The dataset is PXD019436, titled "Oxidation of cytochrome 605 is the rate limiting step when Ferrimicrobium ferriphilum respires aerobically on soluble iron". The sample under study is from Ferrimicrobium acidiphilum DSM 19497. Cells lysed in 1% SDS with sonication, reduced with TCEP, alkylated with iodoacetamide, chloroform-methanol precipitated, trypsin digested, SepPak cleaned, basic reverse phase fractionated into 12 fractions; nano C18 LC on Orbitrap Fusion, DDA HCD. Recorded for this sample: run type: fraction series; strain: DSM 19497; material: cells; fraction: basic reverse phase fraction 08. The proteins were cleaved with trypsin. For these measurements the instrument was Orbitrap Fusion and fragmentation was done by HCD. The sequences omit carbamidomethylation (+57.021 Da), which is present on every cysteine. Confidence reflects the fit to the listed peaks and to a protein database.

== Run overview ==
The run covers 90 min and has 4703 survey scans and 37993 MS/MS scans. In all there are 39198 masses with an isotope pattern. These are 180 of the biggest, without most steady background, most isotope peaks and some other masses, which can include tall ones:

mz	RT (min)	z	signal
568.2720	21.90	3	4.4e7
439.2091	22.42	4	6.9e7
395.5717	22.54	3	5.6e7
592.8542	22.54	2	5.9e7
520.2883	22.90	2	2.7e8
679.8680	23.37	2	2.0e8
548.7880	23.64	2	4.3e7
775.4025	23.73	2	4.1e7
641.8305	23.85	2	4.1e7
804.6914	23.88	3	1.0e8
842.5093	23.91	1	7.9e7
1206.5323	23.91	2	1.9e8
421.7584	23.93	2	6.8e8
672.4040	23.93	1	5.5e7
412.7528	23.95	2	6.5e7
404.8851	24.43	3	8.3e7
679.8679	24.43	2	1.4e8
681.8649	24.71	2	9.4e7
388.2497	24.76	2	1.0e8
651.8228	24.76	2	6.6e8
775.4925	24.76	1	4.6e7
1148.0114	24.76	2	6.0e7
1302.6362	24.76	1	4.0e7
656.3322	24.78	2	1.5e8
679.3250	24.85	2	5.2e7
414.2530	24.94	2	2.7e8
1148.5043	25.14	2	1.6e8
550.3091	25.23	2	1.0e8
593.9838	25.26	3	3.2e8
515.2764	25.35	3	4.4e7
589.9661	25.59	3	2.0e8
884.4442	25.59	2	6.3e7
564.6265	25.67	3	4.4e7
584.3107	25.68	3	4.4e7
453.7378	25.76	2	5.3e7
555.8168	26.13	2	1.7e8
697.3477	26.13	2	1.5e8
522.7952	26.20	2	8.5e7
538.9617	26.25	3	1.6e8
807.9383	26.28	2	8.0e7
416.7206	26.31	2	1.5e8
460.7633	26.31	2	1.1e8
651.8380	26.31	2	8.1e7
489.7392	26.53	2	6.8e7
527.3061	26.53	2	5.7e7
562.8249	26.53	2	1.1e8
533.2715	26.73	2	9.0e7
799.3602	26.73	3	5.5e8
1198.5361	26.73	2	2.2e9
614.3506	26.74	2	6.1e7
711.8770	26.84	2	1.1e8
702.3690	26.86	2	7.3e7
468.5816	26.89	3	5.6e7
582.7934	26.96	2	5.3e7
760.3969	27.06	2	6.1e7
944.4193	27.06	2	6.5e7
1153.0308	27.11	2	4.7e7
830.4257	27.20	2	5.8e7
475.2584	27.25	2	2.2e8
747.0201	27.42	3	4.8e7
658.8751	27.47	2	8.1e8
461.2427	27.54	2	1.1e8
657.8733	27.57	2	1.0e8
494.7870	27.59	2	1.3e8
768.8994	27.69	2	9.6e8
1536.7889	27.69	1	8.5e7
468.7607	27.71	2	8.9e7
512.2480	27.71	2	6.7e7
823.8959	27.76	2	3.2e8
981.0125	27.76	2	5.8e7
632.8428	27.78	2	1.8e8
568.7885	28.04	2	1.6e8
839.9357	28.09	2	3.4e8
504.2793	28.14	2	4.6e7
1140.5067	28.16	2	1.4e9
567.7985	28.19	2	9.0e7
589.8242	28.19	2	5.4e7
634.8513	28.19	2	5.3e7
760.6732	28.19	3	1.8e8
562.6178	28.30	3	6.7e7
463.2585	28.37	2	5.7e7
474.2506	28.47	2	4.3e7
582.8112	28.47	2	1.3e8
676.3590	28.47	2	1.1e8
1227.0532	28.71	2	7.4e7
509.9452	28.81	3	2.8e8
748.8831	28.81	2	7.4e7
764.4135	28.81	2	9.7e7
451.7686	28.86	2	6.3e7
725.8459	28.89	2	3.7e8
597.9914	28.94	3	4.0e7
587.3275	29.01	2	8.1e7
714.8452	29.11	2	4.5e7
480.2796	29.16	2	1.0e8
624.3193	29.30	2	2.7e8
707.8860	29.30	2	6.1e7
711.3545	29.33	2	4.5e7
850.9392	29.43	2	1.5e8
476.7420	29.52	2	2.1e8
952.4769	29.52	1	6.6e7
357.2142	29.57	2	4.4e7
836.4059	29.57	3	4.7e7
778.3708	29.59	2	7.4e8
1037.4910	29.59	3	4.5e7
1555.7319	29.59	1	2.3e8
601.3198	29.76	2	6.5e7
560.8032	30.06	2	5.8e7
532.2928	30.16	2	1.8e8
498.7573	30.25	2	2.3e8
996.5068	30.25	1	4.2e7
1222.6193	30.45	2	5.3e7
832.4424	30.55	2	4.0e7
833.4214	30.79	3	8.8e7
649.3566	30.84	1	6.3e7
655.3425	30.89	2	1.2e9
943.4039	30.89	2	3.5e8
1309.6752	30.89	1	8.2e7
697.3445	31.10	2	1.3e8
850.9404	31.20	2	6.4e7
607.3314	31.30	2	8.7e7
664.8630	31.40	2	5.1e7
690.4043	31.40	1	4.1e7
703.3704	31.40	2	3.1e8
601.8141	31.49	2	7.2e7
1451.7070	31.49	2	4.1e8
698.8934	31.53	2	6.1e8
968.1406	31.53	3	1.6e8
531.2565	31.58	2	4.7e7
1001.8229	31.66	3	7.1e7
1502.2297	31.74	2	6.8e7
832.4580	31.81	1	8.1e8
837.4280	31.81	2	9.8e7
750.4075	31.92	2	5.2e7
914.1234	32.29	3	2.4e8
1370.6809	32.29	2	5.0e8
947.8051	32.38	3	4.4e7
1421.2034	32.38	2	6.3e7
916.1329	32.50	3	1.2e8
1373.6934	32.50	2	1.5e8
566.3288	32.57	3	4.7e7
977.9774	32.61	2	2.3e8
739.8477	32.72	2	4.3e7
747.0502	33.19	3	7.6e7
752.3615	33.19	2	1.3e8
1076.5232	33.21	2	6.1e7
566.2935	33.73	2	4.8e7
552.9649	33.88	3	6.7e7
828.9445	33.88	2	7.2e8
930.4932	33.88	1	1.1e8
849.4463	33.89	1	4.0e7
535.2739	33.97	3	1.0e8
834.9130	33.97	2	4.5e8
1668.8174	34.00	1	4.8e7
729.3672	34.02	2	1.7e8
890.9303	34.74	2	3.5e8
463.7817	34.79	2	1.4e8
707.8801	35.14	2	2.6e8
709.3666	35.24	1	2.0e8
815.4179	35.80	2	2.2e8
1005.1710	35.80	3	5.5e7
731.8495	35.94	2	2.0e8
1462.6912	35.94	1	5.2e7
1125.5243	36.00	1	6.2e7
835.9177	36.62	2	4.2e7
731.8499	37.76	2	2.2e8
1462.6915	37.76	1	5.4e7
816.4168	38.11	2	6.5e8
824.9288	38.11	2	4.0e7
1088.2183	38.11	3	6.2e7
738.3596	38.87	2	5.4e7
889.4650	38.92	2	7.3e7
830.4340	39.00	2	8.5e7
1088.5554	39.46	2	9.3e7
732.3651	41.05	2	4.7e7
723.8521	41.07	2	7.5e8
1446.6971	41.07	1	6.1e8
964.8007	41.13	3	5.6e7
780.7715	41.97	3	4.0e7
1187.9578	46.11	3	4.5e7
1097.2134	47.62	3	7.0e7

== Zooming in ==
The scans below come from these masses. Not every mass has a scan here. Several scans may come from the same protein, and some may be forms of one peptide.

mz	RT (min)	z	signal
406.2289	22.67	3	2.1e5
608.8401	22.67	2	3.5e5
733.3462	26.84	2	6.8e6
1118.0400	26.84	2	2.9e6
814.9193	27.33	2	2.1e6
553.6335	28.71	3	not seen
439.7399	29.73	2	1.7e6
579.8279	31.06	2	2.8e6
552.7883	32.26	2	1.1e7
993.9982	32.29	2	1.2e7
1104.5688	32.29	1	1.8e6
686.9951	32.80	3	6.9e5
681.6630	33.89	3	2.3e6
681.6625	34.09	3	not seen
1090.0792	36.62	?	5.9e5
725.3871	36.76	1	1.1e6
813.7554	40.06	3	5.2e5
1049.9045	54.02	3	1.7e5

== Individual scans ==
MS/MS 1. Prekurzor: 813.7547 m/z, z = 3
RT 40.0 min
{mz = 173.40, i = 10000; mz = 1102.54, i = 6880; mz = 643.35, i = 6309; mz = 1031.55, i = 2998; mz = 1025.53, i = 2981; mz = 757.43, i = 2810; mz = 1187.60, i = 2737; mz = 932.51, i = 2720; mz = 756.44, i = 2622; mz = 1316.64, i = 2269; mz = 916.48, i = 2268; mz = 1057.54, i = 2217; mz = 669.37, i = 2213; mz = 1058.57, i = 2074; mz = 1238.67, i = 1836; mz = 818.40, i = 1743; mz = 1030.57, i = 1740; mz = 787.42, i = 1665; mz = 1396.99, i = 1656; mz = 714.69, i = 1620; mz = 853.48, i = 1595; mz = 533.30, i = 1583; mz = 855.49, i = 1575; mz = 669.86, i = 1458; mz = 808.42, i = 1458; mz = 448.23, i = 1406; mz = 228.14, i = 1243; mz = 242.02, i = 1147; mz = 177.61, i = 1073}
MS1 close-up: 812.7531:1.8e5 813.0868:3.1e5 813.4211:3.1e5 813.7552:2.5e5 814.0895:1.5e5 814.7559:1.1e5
Peptide call: RGATLSGPIDGVNVGQ[Deamidated]EVEDVLGR [highly likely]
Source protein: Glucose-6-phosphate isomerase (pgi, A0A0D8FXW8)
Fragment annotation:
* 1102.54 = y10+
* 643.35 = b7+
* 1025.53 = b11+
* 916.48 = y8+
* 669.37 = b14++
* 1238.67 = b13+
* 818.40 = b17-NH3++
* 787.42 = y7+
* 853.48 = b9+

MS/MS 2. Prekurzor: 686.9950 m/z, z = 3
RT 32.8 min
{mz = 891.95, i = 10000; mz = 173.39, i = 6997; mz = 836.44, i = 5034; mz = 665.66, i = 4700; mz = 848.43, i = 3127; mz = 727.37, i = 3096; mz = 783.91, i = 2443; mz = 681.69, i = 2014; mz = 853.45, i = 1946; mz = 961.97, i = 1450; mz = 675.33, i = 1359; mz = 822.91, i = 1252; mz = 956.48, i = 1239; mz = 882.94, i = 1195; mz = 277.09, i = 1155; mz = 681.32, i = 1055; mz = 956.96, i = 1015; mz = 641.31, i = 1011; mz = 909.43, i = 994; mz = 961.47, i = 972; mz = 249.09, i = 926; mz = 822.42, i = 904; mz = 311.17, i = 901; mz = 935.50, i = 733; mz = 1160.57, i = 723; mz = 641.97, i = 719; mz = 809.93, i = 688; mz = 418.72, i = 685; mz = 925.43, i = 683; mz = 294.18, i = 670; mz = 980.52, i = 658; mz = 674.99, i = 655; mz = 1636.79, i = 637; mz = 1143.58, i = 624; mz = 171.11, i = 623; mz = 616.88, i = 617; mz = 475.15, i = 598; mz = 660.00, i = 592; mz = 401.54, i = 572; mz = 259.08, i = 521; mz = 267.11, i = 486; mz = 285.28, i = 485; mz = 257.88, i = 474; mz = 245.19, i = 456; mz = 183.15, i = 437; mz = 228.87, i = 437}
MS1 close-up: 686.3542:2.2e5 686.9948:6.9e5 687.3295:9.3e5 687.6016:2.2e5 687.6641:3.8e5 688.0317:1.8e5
Peptide call: M[Oxidation]ESEIYRPLGLTDDEFK [highly likely]
Source protein: Phosphoribosylformylglycinamidine synthase subunit PurL (purL, A0A0D8FVE9)
Fragment annotation:
* 891.95 = y15++
* 665.66 = prec-CH4SO+++
* 848.43 = y14++
* 727.37 = y12++
* 783.91 = y13++
* 956.48 = y16++
* 882.94 = y15-H2O++
* 277.09 = b2+
* 681.32 = prec-NH3+++
* 249.09 = a2+
* 294.18 = y2+
* 475.15 = b4-H2O+
* 259.08 = b2-H2O+

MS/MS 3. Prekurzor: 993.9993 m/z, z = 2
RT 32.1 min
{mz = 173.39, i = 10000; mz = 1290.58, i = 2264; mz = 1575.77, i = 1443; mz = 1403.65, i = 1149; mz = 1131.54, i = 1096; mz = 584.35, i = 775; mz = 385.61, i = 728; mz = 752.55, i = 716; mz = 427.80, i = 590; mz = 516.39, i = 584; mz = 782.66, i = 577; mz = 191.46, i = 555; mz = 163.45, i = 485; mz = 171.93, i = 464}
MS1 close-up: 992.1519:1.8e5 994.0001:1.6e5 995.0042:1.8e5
Peptide call: IAAGVTAICGDENDGALIAR [about even]
Source protein: Pyrroline-5-carboxylate reductase (proC, A0A0D8FWI9), if the peptide is right
Fragment annotation:
* 1290.58 = y12+
* 1575.77 = y15+
* 1403.65 = y13+
* 584.35 = b7+

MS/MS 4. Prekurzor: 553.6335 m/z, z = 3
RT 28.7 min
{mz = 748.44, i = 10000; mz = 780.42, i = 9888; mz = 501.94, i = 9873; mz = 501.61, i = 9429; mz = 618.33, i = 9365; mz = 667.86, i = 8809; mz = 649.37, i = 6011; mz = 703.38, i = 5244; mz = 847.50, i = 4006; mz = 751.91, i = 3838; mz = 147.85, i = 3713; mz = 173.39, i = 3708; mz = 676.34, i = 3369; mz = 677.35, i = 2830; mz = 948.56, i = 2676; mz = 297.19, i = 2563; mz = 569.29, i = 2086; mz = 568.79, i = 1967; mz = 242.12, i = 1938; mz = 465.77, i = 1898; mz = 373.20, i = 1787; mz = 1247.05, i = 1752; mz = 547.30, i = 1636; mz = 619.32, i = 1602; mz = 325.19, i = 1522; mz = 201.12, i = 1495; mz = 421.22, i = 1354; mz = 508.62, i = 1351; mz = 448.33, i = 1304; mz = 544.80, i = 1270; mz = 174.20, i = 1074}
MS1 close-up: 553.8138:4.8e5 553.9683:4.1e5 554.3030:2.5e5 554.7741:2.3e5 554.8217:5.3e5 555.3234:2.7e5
Peptide call: VGPAVVYLDDREVAR [almost certain]
Source protein: UDP-N-acetylmuramyl-tripeptide synthetase (murE1, A0A0D8FYN7)
Fragment annotation:
* 780.42 = y14++
* 501.94 = y13+++ M+1
* 501.61 = y13+++
* 618.33 = y10++
* 667.86 = y11++
* 703.38 = y12++
* 751.91 = y13++
* 297.19 = a4+
* 569.29 = y9++ M+1
* 568.79 = y9++
* 373.20 = y6++
* 325.19 = b4+

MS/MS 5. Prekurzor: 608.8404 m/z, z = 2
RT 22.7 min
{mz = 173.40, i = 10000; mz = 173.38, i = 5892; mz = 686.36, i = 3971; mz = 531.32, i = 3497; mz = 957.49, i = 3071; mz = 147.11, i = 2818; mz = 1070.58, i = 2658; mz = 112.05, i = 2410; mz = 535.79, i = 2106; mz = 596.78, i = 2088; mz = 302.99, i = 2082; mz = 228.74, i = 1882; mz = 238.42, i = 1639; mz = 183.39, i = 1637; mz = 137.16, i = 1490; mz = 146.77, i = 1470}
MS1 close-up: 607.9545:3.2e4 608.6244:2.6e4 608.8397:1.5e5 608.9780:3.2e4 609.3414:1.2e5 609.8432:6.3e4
Peptide call: VRAEMVPSSLK [highly likely]
Source protein: Miniconductance mechanosensitive channel MscM (mscM, A0A0D8FUT0)
Fragment annotation:
* 686.36 = b6+
* 531.32 = y5+
* 957.49 = b9+
* 147.11 = y1+
* 1070.58 = b10+
* 535.79 = b10++

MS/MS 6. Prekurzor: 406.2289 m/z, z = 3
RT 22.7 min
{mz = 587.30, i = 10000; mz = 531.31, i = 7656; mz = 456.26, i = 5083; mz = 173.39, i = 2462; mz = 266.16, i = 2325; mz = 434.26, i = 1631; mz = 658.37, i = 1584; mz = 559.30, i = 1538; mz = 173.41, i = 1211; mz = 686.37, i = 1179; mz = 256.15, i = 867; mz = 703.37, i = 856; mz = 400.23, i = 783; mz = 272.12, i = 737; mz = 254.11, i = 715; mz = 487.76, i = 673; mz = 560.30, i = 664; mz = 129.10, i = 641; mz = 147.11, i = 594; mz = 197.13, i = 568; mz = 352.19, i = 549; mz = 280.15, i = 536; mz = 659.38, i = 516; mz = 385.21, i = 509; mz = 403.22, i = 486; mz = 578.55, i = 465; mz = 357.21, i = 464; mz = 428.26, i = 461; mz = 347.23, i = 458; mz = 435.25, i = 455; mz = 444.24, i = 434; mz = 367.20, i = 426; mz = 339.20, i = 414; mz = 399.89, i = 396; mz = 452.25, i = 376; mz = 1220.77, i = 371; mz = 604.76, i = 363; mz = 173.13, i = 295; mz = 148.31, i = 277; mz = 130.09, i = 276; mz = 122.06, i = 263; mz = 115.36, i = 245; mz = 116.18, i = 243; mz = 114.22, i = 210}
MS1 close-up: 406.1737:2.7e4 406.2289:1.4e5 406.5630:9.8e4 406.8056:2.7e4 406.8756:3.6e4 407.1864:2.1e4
Same neutral mass as scan 5, at another charge and at about the same time. The peaks in common include scan 5's b6+, y1+ and y5+.
Peptide call: VRAEMVPSSLK [almost certain]
Source protein: Miniconductance mechanosensitive channel MscM (mscM, A0A0D8FUT0)
Fragment annotation:
* 587.30 = b5+
* 531.31 = y5+
* 456.26 = b4+
* 266.16 = y5++
* 434.26 = y4+
* 658.37 = a6+
* 559.30 = y10++
* 686.37 = b6+
* 400.23 = prec-H2O+++
* 272.12 = internal-PSS
* 254.11 = internal-PSS-H2O
* 129.10 = y1-H2O+
* 147.11 = y1+
* 197.13 = internal-VP
* 385.21 = internal-PSSL
* 428.26 = a4+
* 347.23 = y3+
* 130.09 = y1-NH3+

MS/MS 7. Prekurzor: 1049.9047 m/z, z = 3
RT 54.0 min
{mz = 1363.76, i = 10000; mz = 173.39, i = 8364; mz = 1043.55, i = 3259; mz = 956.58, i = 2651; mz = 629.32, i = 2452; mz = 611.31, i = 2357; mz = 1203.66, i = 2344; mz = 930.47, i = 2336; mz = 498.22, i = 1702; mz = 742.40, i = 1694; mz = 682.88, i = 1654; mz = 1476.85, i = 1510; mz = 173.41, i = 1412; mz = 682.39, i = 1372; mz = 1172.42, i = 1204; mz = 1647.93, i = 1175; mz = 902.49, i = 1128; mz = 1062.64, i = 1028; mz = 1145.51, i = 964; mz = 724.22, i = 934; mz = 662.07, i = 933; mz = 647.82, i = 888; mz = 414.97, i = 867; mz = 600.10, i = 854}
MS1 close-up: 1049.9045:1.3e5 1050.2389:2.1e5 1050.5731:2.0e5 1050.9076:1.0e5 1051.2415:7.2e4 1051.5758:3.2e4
Peptide call: SVEAELIPAASNYGVGILPFYPLASGLLTGK [about even]
Source protein: L-glyceraldehyde 3-phosphate reductase (gpr2, A0A0D8FTV8), if the peptide is right
Fragment annotation:
* 1363.76 = y13+
* 956.58 = y10+
* 629.32 = b6+
* 611.31 = b6-H2O+
* 1203.66 = y24++
* 498.22 = b5-H2O+
* 742.40 = b7+
* 1476.85 = y14+
* 682.39 = y13++

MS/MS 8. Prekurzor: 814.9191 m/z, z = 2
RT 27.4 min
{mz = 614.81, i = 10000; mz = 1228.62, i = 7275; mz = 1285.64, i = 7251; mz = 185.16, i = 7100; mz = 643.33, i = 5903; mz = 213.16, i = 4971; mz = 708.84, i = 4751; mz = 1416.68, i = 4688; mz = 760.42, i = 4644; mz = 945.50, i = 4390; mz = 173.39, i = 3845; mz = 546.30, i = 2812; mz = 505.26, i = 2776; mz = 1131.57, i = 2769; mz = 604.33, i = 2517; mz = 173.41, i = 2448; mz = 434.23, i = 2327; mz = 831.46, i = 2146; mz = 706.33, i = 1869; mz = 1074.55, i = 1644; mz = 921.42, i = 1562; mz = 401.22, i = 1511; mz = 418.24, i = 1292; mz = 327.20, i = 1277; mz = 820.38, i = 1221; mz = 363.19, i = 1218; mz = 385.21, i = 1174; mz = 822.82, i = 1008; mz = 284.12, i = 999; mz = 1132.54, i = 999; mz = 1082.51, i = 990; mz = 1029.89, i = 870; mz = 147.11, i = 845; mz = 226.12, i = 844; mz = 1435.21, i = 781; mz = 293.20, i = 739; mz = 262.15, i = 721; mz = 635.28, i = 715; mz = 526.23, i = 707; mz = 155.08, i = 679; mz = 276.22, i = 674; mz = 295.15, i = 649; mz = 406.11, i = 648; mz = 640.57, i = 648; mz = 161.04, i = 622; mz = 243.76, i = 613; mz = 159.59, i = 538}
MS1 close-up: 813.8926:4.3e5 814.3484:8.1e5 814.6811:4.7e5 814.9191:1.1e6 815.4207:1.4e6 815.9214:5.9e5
Peptide call: VIMGPGENAGVVAATDK [almost certain]
Source protein: Phosphoribosylformylglycinamidine synthase subunit PurL (purL, A0A0D8FVE9)
Fragment annotation:
* 614.81 = y13++
* 1228.62 = y13+
* 1285.64 = y14+
* 185.16 = a2+
* 643.33 = y14++
* 213.16 = b2+
* 708.84 = y15++
* 1416.68 = y15+
* 760.42 = y8+
* 945.50 = y10+
* 505.26 = y5+
* 1131.57 = y12+
* 604.33 = y6+
* 434.23 = y4+
* 831.46 = y9+
* 1074.55 = y11+
* 401.22 = b4+
* 327.20 = internal-AGVV
* 363.19 = y3+
* 284.12 = internal-PGE
* 147.11 = y1+
* 526.23 = internal-PGENAG
* 155.08 = internal-GP

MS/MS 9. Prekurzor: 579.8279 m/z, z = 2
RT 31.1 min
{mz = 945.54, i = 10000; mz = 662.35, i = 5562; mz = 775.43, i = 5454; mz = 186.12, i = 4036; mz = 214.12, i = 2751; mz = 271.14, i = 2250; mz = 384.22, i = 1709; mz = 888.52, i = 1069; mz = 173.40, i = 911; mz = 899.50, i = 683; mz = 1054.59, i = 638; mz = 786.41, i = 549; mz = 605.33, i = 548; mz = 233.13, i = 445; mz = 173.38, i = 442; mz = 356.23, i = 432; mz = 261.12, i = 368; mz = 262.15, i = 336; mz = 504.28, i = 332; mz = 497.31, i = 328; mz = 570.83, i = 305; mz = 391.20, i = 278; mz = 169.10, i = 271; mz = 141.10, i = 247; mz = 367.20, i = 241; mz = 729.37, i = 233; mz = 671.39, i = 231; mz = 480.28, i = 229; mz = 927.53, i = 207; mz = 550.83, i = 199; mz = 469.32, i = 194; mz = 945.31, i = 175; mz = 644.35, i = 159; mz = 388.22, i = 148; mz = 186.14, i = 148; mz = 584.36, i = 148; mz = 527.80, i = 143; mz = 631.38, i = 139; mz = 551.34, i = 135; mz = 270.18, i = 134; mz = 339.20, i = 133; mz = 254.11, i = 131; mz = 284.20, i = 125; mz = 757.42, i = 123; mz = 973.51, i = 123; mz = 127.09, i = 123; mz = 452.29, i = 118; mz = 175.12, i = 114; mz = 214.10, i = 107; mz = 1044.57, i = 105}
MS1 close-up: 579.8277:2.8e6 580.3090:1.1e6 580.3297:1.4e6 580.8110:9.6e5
Peptide call: NVGLIGTIESR [almost certain]
Source protein: UDP-N-acetylmuramyl-tripeptide synthetase (murE1, A0A0D8FYN7)
Fragment annotation:
* 945.54 = y9+
* 662.35 = y6+
* 775.43 = y7+
* 186.12 = a2+
* 214.12 = b2+
* 271.14 = b3+
* 384.22 = b4+
* 888.52 = y8+
* 605.33 = y5+
* 356.23 = a4+
* 262.15 = y2+
* 504.28 = y4+
* 497.31 = b5+
* 570.83 = prec-H2O++
* 391.20 = y3+
* 367.20 = b4-NH3+
* 480.28 = b5-NH3+
* 927.53 = y9-H2O+
* 469.32 = a5+
* 388.22 = y7++
* 270.18 = internal-VGL
* 254.11 = b3-NH3+
* 284.20 = internal-GLI
* 757.42 = y7-H2O+
* 175.12 = y1+

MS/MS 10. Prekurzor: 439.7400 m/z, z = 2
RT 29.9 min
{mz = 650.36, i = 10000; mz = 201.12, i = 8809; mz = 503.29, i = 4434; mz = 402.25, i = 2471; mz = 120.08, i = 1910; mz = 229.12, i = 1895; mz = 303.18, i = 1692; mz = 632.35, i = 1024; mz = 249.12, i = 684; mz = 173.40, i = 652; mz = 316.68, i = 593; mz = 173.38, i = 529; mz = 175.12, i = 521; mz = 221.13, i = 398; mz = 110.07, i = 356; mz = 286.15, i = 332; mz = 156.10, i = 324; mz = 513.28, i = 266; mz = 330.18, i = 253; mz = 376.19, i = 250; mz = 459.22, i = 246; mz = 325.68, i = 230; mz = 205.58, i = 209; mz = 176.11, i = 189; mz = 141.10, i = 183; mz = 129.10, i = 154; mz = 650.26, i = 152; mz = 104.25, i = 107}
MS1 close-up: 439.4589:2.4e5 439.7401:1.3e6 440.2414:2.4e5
Peptide call: DIFTVGAR [almost certain]
Source protein: Phosphoribosylformylglycinamidine synthase subunit PurL (purL, A0A0D8FVE9)
Fragment annotation:
* 650.36 = y6+
* 201.12 = a2+
* 503.29 = y5+
* 402.25 = y4+
* 120.08 = Imm-F
* 229.12 = b2+
* 303.18 = y3+
* 632.35 = y6-H2O+
* 249.12 = internal-FT
* 316.68 = y6-H2O++
* 175.12 = y1+
* 221.13 = internal-FT-CO
* 286.15 = y3-NH3+
* 376.19 = b3+
* 459.22 = b4-H2O+
* 325.68 = y6++

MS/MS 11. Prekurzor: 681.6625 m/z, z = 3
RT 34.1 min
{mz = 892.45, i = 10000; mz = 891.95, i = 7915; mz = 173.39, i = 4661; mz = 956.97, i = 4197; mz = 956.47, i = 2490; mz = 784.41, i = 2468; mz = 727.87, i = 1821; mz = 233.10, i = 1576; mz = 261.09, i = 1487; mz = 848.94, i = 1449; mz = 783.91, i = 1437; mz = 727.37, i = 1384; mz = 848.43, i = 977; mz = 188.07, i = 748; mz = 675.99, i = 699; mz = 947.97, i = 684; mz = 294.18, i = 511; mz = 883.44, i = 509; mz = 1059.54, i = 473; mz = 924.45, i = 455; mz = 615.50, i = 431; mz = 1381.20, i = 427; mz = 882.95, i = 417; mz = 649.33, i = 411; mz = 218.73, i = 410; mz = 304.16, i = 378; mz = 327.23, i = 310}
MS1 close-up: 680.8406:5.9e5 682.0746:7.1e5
Against scan 2, this peptide measures about 16.00 Da lighter. Recurring here: scan 2's y2+, y12++, y13++, y14++, y15++ and y16++. Shifted by that mass: scan 2's b2+ to 261.09.
Peptide call: MESEIYRPLGLTDDEFK [highly likely]
Source protein: Phosphoribosylformylglycinamidine synthase subunit PurL (purL, A0A0D8FVE9)
Fragment annotation:
* 892.45 = y15++ M+1
* 891.95 = y15++
* 956.97 = y16++ M+1
* 956.47 = y16++
* 784.41 = y13++ M+1
* 727.87 = y12++ M+1
* 233.10 = a2+
* 261.09 = b2+
* 848.94 = y14++ M+1
* 783.91 = y13++
* 727.37 = y12++
* 848.43 = y14++
* 675.99 = prec-NH3+++
* 947.97 = y16-NH3++
* 294.18 = y2+
* 883.44 = y15-NH3++
* 882.95 = y15-H2O++

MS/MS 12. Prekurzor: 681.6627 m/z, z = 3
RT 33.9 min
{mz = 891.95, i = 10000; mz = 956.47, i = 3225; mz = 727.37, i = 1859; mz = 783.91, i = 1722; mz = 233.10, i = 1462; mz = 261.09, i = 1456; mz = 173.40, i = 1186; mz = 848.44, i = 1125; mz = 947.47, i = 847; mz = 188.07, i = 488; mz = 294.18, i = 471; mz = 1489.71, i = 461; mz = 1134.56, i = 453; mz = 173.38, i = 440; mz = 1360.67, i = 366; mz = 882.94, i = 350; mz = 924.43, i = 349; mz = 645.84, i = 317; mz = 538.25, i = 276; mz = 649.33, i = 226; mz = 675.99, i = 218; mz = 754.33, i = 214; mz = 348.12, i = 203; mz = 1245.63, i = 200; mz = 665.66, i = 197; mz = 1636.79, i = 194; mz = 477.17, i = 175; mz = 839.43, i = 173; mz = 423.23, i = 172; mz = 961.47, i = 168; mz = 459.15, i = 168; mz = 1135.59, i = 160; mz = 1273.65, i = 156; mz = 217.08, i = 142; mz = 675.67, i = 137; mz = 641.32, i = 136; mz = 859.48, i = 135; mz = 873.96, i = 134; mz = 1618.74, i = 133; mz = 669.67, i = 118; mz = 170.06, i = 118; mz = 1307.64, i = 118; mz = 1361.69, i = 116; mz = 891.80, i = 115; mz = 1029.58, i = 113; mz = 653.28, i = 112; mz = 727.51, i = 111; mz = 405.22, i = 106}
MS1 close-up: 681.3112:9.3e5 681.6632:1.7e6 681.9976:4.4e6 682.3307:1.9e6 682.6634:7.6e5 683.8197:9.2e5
Same precursor as scan 11 and at about the same time. The peaks in common include that scan's b2+, y2+, y12++, y13++, y14++, y15++ and y16++.
Peptide call: MESEIYRPLGLTDDEFK [almost certain]
Source protein: Phosphoribosylformylglycinamidine synthase subunit PurL (purL, A0A0D8FVE9)
Fragment annotation:
* 891.95 = y15++
* 956.47 = y16++
* 727.37 = y12++
* 783.91 = y13++
* 233.10 = a2+
* 261.09 = b2+
* 848.44 = y14++
* 947.47 = y16-H2O++
* 294.18 = y2+
* 1134.56 = y10+
* 882.94 = y15-H2O++
* 924.43 = y8+
* 645.84 = y11++
* 538.25 = y4+
* 675.99 = prec-NH3+++
* 754.33 = y6+
* 348.12 = b3+
* 477.17 = b4+
* 839.43 = y14-H2O++
* 423.23 = y3+
* 459.15 = b4-H2O+
* 1273.65 = y11-NH3+
* 217.08 = internal-ES
* 675.67 = prec-H2O+++
* 653.28 = y5+
* 405.22 = y3-H2O+

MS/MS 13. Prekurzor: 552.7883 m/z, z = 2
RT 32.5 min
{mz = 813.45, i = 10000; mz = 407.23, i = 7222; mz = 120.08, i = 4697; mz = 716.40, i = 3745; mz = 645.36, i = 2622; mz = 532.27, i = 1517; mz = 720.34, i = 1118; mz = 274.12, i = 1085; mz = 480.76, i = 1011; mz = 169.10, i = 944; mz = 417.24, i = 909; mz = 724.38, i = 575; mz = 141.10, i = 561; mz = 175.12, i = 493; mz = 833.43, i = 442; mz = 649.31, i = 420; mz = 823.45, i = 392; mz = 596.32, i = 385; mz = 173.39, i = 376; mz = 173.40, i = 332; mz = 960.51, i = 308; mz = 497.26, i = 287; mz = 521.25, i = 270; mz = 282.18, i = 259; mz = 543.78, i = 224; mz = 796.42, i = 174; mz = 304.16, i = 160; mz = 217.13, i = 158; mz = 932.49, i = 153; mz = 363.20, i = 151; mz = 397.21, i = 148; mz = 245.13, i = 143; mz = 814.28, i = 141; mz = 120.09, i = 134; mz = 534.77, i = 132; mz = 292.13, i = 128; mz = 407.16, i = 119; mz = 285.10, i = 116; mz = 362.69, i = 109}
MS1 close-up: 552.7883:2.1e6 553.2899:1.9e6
Peptide call: GSFPAIDLER [almost certain]
Source protein: Phosphoribosylformylglycinamidine synthase subunit PurL (purL, A0A0D8FVE9)
Fragment annotation:
* 813.45 = y7+
* 407.23 = y7++
* 120.08 = Imm-F
* 716.40 = y6+
* 645.36 = y5+
* 532.27 = y4+
* 274.12 = b3-H2O+
* 480.76 = y8++
* 169.10 = internal-PA
* 417.24 = y3+
* 141.10 = internal-PA-CO
* 175.12 = y1+
* 960.51 = y8+
* 282.18 = internal-PAI
* 543.78 = prec-H2O++
* 796.42 = y7-NH3+
* 304.16 = y2+
* 217.13 = internal-FP-CO
* 397.21 = internal-PAID
* 245.13 = internal-FP
* 292.13 = b3+

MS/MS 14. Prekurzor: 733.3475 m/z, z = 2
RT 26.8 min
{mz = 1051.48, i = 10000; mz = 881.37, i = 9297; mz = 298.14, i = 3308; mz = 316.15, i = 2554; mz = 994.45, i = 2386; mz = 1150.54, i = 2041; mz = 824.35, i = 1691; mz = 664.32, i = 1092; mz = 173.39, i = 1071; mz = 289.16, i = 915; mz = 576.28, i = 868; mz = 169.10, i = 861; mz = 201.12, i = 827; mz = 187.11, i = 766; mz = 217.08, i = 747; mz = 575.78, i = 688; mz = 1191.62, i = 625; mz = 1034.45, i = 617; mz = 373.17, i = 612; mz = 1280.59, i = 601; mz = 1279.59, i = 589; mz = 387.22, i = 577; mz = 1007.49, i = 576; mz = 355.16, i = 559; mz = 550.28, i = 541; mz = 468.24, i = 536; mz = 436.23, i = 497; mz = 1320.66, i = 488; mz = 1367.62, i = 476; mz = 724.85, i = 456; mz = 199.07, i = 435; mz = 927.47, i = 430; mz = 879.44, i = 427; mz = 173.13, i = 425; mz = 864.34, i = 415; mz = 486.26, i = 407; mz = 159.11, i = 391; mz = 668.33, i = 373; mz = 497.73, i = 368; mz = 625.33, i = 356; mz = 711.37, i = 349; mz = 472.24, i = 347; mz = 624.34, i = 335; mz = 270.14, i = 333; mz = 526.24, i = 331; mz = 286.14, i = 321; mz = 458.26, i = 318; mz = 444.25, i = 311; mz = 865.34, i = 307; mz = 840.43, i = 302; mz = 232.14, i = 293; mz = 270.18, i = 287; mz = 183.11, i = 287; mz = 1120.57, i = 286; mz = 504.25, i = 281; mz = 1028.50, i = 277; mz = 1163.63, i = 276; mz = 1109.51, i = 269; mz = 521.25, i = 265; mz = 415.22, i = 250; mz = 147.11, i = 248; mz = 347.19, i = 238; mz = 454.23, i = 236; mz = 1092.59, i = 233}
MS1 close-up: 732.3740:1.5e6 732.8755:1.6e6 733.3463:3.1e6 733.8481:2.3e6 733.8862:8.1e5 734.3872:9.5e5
Peptide call: VSEVGLGCNNFGGR [almost certain]
Source protein: L-glyceraldehyde 3-phosphate reductase (gpr2, A0A0D8FTV8)
Fragment annotation:
* 1051.48 = y10+
* 881.37 = y8+
* 298.14 = b3-H2O+
* 316.15 = b3+
* 994.45 = y9+
* 1150.54 = y11+
* 824.35 = y7+
* 664.32 = y6+
* 289.16 = y3+
* 576.28 = y11++ M+1
* 169.10 = b2-H2O+
* 187.11 = b2+
* 217.08 = internal-SE
* 575.78 = y11++
* 1034.45 = y10-NH3+
* 373.17 = internal-SEVG
* 1280.59 = y12+ M+1
* 1279.59 = y12+
* 387.22 = a4+
* 550.28 = y5+
* 436.23 = y4+
* 199.07 = internal-SE-H2O
* 864.34 = y8-NH3+
* 159.11 = a2+
* 497.73 = y9++
* 472.24 = b5+
* 624.34 = b7-H2O+
* 526.24 = y10++
* 286.14 = internal-EVG
* 444.25 = a5+
* 232.14 = y2+
* 270.18 = internal-VGL
* 415.22 = b4+
* 454.23 = b5-H2O+
Likely also present: YRGYPIEQLAEK, 2+, precursor 733.89. Ions: y1+ 147.11, y3+ 347.19, b7+ 879.44, b8+ 1007.49, b9+ 1120.57, b10+ 1191.62, b11+ 1320.66

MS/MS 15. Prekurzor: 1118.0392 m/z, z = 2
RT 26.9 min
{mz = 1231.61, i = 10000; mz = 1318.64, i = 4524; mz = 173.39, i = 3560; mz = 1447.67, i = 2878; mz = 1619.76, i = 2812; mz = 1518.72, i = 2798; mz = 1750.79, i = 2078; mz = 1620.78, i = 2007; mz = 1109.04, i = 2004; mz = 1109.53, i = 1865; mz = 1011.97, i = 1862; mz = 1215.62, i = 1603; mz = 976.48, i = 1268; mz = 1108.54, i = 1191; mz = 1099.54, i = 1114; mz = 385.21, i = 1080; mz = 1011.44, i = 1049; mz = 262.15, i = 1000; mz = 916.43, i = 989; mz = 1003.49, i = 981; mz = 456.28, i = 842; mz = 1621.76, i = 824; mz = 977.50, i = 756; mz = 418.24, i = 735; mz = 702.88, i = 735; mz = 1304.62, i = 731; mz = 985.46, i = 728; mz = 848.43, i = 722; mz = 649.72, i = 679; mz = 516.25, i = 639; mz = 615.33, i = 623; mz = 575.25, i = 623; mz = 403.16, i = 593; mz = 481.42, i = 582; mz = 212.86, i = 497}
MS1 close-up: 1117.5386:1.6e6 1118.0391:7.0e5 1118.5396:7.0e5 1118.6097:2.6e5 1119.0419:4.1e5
Peptide call: no peptide assigned

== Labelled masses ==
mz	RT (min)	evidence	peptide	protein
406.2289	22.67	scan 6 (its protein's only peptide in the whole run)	VRAEMVPSSLK	mscM (rests on one peptide)
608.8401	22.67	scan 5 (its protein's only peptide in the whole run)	VRAEMVPSSLK	mscM (rests on one peptide)
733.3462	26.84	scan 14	VSEVGLGCNNFGGR	gpr2
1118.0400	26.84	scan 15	unlabelled	-
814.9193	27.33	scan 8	VIMGPGENAGVVAATDK	purL
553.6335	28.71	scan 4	VGPAVVYLDDREVAR	murE1
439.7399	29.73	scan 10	DIFTVGAR	purL
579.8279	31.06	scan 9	NVGLIGTIESR	murE1
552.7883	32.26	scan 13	GSFPAIDLER	purL
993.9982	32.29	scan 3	IAAGVTAICGDENDGALIAR (uncertain)	proC, if the peptide is right
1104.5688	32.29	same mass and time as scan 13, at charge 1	GSFPAIDLER	purL
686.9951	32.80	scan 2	M[Oxidation]ESEIYRPLGLTDDEFK	purL
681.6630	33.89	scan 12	MESEIYRPLGLTDDEFK	purL
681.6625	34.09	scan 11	MESEIYRPLGLTDDEFK	purL
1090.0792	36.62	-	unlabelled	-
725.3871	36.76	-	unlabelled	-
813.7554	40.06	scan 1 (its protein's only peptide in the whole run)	RGATLSGPIDGVNVGQ[Deamidated]EVEDVLGR	pgi (rests on one peptide)
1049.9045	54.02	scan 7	SVEAELIPAASNYGVGILPFYPLASGLLTGK (uncertain)	gpr2, if the peptide is right

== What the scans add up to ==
- Scans 2, 8, 10, 11, 12 and 13: 4 peptides of Phosphoribosylformylglycinamidine synthase subunit PurL (purL, A0A0D8FVE9). These scans cover residues 1-17, 62-78, 110-117 and 604-613 of its 724 residues.
- Scans 4 and 9: 2 peptides of UDP-N-acetylmuramyl-tripeptide synthetase (murE1, A0A0D8FYN7). These scans cover residues 150-160 and 483-497 of its 506 residues.